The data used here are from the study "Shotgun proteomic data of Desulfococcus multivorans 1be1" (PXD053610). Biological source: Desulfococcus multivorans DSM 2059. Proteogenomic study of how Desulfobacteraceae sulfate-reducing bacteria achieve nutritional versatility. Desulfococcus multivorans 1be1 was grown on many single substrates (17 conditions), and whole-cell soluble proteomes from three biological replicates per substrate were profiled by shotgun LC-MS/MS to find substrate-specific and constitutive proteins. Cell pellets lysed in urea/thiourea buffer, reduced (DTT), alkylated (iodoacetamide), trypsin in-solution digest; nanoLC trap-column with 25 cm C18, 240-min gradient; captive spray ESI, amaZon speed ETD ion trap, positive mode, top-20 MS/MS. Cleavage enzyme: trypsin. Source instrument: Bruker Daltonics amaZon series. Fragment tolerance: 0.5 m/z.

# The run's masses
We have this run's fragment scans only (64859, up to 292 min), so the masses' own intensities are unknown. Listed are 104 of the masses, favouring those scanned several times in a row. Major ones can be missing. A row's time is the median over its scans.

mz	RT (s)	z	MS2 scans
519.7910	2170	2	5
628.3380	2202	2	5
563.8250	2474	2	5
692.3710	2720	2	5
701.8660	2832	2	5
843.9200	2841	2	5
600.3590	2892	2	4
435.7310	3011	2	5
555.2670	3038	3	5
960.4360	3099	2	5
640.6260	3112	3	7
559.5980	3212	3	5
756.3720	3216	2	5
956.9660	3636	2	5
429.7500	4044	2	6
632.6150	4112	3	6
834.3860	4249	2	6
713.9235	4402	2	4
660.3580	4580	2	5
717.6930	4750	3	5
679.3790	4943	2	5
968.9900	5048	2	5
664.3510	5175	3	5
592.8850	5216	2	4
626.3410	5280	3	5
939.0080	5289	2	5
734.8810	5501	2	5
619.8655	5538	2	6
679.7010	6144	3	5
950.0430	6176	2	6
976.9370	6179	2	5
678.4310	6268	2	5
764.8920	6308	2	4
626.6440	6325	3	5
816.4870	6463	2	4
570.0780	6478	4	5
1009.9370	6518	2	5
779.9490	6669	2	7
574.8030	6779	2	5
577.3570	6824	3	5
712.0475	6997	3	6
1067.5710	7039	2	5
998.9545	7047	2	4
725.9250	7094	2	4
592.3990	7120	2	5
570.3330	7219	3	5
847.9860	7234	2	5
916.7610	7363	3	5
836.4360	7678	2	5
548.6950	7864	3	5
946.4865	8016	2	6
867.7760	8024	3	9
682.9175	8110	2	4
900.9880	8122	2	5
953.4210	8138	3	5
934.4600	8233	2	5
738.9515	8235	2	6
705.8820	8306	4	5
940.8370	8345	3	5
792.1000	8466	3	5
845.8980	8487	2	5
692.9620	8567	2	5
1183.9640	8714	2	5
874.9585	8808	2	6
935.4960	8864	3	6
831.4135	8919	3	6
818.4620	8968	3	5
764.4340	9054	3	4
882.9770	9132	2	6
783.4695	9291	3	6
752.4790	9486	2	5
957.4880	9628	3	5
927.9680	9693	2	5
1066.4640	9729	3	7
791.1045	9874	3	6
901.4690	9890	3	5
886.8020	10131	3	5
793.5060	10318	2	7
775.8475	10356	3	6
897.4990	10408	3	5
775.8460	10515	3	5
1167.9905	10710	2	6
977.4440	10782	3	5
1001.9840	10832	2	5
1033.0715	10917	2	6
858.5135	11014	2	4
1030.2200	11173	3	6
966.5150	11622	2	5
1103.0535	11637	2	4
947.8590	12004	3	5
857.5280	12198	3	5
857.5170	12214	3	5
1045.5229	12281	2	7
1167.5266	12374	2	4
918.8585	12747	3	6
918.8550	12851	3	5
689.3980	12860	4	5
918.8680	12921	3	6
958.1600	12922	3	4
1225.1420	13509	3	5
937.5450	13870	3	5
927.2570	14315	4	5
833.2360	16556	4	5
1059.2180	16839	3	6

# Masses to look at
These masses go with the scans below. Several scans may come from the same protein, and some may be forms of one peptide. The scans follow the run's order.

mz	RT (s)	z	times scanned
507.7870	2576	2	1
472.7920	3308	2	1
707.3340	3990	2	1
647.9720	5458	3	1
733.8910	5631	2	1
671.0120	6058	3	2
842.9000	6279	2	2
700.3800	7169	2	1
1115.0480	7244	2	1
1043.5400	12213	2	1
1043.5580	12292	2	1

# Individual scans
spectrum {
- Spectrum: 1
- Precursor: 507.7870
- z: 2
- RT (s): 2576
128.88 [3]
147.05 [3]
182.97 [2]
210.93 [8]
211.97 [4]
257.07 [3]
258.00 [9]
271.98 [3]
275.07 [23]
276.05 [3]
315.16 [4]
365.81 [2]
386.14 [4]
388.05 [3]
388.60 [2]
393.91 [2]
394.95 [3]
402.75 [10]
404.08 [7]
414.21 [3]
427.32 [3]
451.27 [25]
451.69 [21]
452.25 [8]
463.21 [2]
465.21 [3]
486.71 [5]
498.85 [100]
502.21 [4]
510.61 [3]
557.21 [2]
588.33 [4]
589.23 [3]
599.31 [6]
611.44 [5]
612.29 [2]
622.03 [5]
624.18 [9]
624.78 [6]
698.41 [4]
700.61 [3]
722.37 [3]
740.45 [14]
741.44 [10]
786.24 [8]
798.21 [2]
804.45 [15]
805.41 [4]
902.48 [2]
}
Rank 1: LPSEALEQK - 0.85
Annotation: 147.05 (y1), 275.07 (y2), 404.08 (y3), 588.33 (y5), 804.45 (y7), 402.75 (y7²⁺), 451.27 (y8²⁺), 427.32 (b4), 611.44 (b6), 740.45 (b7), 257.07 (y2-H2O), 258.00 (y2-NH3), 386.14 (y3-H2O), 722.37 (b7-H2O), 498.85 (precursor-H2O²⁺), 612.29 (b6 isotope), 805.41 (y7 isotope)

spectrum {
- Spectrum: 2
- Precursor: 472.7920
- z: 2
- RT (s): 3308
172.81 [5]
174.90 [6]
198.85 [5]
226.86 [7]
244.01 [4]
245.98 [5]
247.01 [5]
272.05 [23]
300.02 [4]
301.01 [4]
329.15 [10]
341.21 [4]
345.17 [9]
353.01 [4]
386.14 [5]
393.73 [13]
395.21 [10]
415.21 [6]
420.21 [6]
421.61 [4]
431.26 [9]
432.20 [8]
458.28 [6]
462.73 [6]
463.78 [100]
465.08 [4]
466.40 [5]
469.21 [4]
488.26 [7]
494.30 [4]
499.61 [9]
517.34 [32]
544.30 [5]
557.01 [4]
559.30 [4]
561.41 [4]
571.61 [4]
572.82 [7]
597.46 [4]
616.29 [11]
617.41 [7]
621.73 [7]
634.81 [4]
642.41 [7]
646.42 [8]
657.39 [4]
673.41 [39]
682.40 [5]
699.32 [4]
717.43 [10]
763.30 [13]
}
Rank 1: TGLGGTLVAR - 0.99
Annotation: 345.17 (y3), 458.28 (y4), 559.30 (y5), 616.29 (y6), 673.41 (y7), 393.73 (y8²⁺), 272.05 (b3), 329.15 (b4), 386.14 (b5), 699.32 (b8), 469.21 (b6-H2O), 244.01 (a3), 463.78 (precursor-H2O²⁺)

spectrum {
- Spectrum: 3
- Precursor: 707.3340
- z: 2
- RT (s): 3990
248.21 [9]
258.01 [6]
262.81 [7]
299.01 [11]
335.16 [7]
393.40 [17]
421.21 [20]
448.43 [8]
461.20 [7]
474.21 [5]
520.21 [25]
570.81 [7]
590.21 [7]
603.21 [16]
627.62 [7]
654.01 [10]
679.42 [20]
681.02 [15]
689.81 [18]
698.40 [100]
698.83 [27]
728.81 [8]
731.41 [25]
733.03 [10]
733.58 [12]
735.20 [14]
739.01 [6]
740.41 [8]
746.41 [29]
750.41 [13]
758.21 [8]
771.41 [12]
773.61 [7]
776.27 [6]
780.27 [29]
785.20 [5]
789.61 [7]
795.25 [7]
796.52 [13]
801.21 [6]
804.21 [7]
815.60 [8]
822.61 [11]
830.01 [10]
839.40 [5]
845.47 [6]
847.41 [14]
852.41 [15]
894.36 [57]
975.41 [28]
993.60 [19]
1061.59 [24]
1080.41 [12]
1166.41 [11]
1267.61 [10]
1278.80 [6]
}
Rank 1: AADYVNTGTWSTK - 0.99
Annotation: 248.21 (y2), 335.16 (y3), 679.42 (y6), 780.27 (y7), 894.36 (y8), 993.60 (y9), 258.01 (b3), 421.21 (b4), 520.21 (b5), 735.20 (b7), 1166.41 (b11), 1267.61 (b12), 975.41 (y9-H2O), 1061.59 (b10-H2O), 698.40 (precursor-H2O²⁺)

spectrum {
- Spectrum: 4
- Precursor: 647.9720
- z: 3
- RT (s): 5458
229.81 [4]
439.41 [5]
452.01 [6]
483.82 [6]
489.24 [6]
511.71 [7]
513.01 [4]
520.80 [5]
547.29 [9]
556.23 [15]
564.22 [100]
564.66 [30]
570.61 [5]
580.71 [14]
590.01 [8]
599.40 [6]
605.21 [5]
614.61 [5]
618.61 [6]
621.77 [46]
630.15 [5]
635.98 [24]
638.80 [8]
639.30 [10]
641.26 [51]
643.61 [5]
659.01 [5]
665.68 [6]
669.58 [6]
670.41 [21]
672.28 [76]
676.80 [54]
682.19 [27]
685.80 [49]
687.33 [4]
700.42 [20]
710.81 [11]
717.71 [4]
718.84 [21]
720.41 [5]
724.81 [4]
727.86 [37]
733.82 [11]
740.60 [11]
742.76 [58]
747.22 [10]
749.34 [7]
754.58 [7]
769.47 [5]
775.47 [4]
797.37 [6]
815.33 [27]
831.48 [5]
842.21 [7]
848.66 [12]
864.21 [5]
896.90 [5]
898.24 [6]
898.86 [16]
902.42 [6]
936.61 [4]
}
Rank 1: EKEVITDPQAC[+57.0215]YDFVK - 0.98
Annotation: 831.48 (y6), 902.42 (y7), 564.22 (y9²⁺), 621.77 (y10²⁺), 672.28 (y11²⁺), 599.40 (b5), 700.42 (b6), 815.33 (b7), 520.80 (b9²⁺), 556.23 (b10²⁺), 775.47 (b13²⁺), 848.66 (b14²⁺), 898.86 (b15²⁺), 797.37 (b7-H2O), 547.29 (b10-H2O²⁺)

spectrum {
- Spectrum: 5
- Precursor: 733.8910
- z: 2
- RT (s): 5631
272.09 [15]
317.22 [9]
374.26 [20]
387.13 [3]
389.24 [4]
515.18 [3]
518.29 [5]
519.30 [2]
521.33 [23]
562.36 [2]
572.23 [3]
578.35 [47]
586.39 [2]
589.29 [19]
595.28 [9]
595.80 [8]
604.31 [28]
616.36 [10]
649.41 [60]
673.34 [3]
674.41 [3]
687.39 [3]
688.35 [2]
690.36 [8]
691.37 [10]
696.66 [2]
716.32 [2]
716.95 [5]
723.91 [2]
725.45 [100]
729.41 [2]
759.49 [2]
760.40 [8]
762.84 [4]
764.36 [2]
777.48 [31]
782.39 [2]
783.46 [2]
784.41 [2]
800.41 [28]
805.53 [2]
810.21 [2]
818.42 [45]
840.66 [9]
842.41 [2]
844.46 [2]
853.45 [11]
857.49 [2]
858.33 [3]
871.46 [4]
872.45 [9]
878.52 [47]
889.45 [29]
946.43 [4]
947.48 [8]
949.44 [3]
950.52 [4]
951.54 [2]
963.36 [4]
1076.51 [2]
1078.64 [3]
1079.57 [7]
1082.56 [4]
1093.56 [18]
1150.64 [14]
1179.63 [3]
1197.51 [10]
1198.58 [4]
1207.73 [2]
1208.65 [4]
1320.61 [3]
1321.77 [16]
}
Rank 1: FIQEATQAGFGGLK - 0.99
Annotation: 317.22 (y3), 374.26 (y4), 521.33 (y5), 578.35 (y6), 649.41 (y7), 777.48 (y8), 878.52 (y9), 949.44 (y10), 1078.64 (y11), 389.24 (b3), 518.29 (b4), 589.29 (b5), 690.36 (b6), 818.42 (b7), 889.45 (b8), 946.43 (b9), 1093.56 (b10), 1150.64 (b11), 1320.61 (b13), 760.40 (y8-NH3), 572.23 (b5-NH3), 673.34 (b6-NH3), 800.41 (b7-H2O), 871.46 (b8-H2O), 872.45 (b8-NH3), 1076.51 (b10-NH3), 1179.63 (a12), 519.30 (b4 isotope)

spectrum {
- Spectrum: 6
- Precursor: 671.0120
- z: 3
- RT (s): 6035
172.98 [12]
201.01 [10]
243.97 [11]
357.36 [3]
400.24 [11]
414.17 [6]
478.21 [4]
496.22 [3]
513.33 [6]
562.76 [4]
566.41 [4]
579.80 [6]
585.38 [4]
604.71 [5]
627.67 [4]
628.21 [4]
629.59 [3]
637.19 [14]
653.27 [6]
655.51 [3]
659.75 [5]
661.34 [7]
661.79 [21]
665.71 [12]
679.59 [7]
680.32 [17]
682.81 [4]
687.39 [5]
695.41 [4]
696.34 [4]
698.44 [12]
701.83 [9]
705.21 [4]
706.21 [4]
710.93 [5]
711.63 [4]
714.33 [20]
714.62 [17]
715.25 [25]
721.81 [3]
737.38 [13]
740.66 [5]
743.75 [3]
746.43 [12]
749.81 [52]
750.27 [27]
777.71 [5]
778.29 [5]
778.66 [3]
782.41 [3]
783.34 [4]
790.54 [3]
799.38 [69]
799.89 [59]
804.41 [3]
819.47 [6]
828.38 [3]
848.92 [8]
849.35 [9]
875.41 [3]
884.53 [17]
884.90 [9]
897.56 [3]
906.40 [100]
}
Rank 1: TVNVVASSEDRDFAYIPK - 0.99
Annotation: 243.97 (y2), 357.36 (y3), 562.76 (y9²⁺), 714.33 (y12²⁺), 749.81 (y13²⁺), 799.38 (y14²⁺), 849.35 (y15²⁺), 906.40 (y16²⁺), 201.01 (b2), 414.17 (b4), 513.33 (b5), 579.80 (b11²⁺), 637.19 (b12²⁺), 710.93 (b13²⁺), 746.43 (b14²⁺), 884.53 (b16²⁺), 661.79 (y11-H2O²⁺), 701.83 (b13-H2O²⁺), 737.38 (b14-H2O²⁺), 172.98 (a2)

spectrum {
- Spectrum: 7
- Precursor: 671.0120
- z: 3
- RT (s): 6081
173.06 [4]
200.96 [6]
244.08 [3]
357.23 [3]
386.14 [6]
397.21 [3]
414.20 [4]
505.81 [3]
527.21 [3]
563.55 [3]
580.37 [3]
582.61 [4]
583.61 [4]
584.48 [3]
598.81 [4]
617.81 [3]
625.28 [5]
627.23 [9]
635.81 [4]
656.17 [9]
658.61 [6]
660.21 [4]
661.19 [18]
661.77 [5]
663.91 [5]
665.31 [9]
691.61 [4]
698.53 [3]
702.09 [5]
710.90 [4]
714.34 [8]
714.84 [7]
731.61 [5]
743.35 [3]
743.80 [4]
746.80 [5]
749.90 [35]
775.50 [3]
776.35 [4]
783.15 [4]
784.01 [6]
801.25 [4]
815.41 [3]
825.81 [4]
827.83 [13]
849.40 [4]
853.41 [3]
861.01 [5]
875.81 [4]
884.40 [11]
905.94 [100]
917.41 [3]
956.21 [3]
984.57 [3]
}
Same precursor as scan 6. Recurring here: that scan's b4, b13²⁺, b16²⁺, y2, y3, y12²⁺, y13²⁺ and y16²⁺.
Rank 1: TVNVVASSEDRDFAYIPK - 0.99
Annotation: 244.08 (y2), 357.23 (y3), 853.41 (y7), 627.23 (y10²⁺), 714.34 (y12²⁺), 749.90 (y13²⁺), 905.94 (y16²⁺), 414.20 (b4), 710.90 (b13²⁺), 827.83 (b15²⁺), 884.40 (b16²⁺), 397.21 (b4-NH3), 173.06 (a2), 665.31 (precursor-H2O³⁺)

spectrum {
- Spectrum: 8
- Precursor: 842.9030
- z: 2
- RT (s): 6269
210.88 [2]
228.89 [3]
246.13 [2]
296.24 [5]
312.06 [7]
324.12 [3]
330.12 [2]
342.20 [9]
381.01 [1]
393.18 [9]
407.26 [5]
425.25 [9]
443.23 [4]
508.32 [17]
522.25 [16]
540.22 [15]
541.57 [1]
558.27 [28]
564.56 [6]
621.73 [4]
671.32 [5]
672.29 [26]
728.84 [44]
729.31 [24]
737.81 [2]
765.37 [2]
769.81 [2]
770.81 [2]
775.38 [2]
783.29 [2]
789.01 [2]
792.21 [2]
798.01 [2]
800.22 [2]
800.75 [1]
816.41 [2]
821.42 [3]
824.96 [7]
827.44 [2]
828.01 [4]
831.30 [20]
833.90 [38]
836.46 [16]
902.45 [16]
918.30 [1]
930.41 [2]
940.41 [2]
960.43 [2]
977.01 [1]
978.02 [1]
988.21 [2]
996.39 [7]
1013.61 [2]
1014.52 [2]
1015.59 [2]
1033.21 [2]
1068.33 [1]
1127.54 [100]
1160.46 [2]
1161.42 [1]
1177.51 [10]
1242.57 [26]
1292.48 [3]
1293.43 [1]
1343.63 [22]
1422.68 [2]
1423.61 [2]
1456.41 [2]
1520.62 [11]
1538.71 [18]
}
Against scan 4, the neutral mass is about 257.10 Da lighter. Shared peaks include that scan's y6, y7, y9²⁺, y10²⁺ and y11²⁺. Shifted by that mass: that scan's b5 to 342.20 (b3 here), b6 to 443.23 (b4 here), b7 to 558.27 (b5 here).
Rank 1: EVITDPQAC[+57.0215]YDFVK - 0.99
Annotation: 246.13 (y2), 393.18 (y3), 508.32 (y4), 671.32 (y5), 831.30 (y6), 902.45 (y7), 1127.54 (y9), 564.56 (y9²⁺), 1242.57 (y10), 621.73 (y10²⁺), 1343.63 (y11), 672.29 (y11²⁺), 728.84 (y12²⁺), 342.20 (b3), 443.23 (b4), 558.27 (b5), 783.29 (b7), 1177.51 (b10), 1292.48 (b11), 1538.71 (b13), 324.12 (b3-H2O), 425.25 (b4-H2O), 540.22 (b5-H2O), 765.37 (b7-H2O), 836.46 (b8-H2O), 996.39 (b9-H2O), 1160.46 (b10-NH3), 1520.62 (b13-H2O), 833.90 (precursor-H2O²⁺), 1161.42 (b10-NH3 isotope), 1293.43 (b11 isotope)

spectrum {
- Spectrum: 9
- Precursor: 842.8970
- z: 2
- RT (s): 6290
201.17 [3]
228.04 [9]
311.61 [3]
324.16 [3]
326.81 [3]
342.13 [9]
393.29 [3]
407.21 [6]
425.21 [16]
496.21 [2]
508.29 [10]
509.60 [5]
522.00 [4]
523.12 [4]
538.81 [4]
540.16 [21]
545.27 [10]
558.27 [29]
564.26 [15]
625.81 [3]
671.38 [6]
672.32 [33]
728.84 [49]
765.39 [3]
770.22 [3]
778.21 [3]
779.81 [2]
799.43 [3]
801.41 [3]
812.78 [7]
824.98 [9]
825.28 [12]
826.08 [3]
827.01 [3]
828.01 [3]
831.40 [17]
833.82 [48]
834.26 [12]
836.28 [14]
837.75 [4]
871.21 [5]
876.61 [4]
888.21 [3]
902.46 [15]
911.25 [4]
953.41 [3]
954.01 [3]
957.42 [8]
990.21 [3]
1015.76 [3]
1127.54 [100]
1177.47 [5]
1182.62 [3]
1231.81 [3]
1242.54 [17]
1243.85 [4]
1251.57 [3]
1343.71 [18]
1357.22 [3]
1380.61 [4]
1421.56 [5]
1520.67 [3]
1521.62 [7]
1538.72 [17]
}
Same precursor as scan 8 and at about the same time. Shared peaks include that scan's y6, y7, y9, y9²⁺, y10, y11, y11²⁺ and y12²⁺.
Rank 1: EVITDPQAC[+57.0215]YDFVK - 0.99
Annotation: 393.29 (y3), 508.29 (y4), 671.38 (y5), 831.40 (y6), 902.46 (y7), 1127.54 (y9), 564.26 (y9²⁺), 1242.54 (y10), 1343.71 (y11), 672.32 (y11²⁺), 728.84 (y12²⁺), 342.13 (b3), 558.27 (b5), 1177.47 (b10), 1538.72 (b13), 324.16 (b3-H2O), 425.21 (b4-H2O), 540.16 (b5-H2O), 765.39 (b7-H2O), 1421.56 (b12-H2O), 1520.67 (b13-H2O), 1521.62 (b13-NH3), 201.17 (a2), 833.82 (precursor-H2O²⁺)

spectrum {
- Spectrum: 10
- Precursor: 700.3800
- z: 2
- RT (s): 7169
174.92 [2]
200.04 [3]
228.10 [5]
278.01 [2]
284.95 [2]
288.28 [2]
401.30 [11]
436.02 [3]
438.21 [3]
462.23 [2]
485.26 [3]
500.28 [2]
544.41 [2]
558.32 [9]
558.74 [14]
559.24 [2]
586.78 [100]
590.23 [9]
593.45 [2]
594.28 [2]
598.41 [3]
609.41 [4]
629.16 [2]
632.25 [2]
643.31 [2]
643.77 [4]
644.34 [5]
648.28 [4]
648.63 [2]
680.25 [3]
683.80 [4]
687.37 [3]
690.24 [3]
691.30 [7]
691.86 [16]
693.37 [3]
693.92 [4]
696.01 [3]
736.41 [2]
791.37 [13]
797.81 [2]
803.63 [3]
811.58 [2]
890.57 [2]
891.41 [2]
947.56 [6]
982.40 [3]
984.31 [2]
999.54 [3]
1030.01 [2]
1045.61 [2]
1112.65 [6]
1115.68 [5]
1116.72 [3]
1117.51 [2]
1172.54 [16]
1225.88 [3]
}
Rank 1: NIGPAGVC[+57.0215]MVIIR - 0.99
Annotation: 288.28 (y2), 401.30 (y3), 791.37 (y6), 890.57 (y7), 947.56 (y8), 1115.68 (y10), 558.74 (y10²⁺), 1172.54 (y11), 586.78 (y11²⁺), 228.10 (b2), 609.41 (b7), 999.54 (b10), 1112.65 (b11), 1116.72 (y10 isotope)

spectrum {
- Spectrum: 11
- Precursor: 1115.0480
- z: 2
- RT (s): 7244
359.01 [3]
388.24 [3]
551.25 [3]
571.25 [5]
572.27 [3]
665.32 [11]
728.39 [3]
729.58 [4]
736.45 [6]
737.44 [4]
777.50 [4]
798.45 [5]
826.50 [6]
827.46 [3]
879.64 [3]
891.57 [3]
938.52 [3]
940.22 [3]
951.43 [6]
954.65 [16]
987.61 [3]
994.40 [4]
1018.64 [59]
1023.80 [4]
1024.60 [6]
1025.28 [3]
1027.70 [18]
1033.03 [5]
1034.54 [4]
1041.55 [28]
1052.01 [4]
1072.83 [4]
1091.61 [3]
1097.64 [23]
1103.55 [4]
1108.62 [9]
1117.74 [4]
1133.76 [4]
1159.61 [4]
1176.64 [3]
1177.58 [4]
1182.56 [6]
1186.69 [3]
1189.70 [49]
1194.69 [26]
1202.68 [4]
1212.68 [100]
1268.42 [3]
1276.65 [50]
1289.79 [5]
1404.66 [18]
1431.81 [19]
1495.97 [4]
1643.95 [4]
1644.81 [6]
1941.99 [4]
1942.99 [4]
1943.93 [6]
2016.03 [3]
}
Rank 1: NIPFNPDAAYVHITSNNTIK - 0.90
Annotation: 777.50 (y7), 1027.70 (y9), 1289.79 (y11), 1431.81 (y13), 1643.95 (y15), 879.64 (y16²⁺), 798.45 (b7), 1103.55 (b10), 1202.68 (b11), 571.25 (y5-H2O), 1108.62 (y10-H2O), 665.32 (b6-H2O), 1941.99 (a18)

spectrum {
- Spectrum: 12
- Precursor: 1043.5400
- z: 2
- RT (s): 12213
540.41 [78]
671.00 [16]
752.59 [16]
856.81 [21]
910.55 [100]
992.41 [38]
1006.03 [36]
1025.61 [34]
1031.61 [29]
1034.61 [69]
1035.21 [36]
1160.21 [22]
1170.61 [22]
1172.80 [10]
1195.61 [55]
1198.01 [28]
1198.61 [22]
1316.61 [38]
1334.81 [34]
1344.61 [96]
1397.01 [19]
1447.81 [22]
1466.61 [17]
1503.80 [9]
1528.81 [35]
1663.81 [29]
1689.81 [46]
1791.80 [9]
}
Rank 1: ASIYNATGIDAVSALVDFMK - 0.90
Annotation: 540.41 (y4), 752.59 (y6), 910.55 (y8), 1195.61 (y11), 1466.61 (y14), 1334.81 (b14), 1447.81 (b15), 1316.61 (b14-H2O), 1528.81 (b16-H2O), 1791.80 (b18-NH3), 1034.61 (precursor-H2O²⁺)

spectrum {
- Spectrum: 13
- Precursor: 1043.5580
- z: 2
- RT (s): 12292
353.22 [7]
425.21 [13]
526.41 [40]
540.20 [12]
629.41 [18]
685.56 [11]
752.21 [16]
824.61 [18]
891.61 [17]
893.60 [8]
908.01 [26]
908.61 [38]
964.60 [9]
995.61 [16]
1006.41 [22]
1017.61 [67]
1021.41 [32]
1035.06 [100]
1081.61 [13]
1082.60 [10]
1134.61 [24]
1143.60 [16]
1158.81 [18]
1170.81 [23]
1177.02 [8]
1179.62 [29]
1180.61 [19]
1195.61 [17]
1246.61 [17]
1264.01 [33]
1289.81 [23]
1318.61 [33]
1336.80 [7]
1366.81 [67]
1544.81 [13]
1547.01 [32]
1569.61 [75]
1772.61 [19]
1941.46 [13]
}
Rank 1: ASIYNATGIDAVSALVDFMK - 0.90
Annotation: 425.21 (y3), 540.20 (y4), 1195.61 (y11), 908.01 (y17²⁺), 964.60 (y18²⁺), 891.61 (b9), 1006.41 (b10), 1264.01 (b13), 1547.01 (b16), 893.60 (y8-NH3), 1158.81 (b12-H2O), 1246.61 (b13-NH3)

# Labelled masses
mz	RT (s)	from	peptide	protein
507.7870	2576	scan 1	LPSEALEQK	serC
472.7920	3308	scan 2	TGLGGTLVAR	ABC-type glycine betaine transport, periplasmic subunit (S7V971)
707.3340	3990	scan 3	AADYVNTGTWSTK	serC
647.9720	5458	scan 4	EKEVITDPQAC[+57.0215]YDFVK	ABC-type glycine betaine transport, periplasmic subunit (S7V971)
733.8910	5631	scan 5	FIQEATQAGFGGLK	serC
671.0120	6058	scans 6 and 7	TVNVVASSEDRDFAYIPK	serC
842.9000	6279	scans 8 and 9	EVITDPQAC[+57.0215]YDFVK	ABC-type glycine betaine transport, periplasmic subunit (S7V971)
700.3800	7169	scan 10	NIGPAGVC[+57.0215]MVIIR	serC
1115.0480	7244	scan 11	NIPFNPDAAYVHITSNNTIK	serC
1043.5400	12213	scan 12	ASIYNATGIDAVSALVDFMK	serC
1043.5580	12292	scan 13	ASIYNATGIDAVSALVDFMK	serC

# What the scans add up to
- Scans 1, 3, 5, 6, 7, 10, 11, 12 and 13: 7 peptides of Phosphoserine aminotransferase (serC, S7U1G3). These scans cover residues 95-107, 118-155, 198-210, 304-326 and 336-355 of its 362 residues.
- Scans 2, 4, 8 and 9: 3 peptides of ABC-type glycine betaine transport, periplasmic subunit (dsmv_1260, S7V971). These scans cover residues 62-71 and 96-111 of its 302 residues.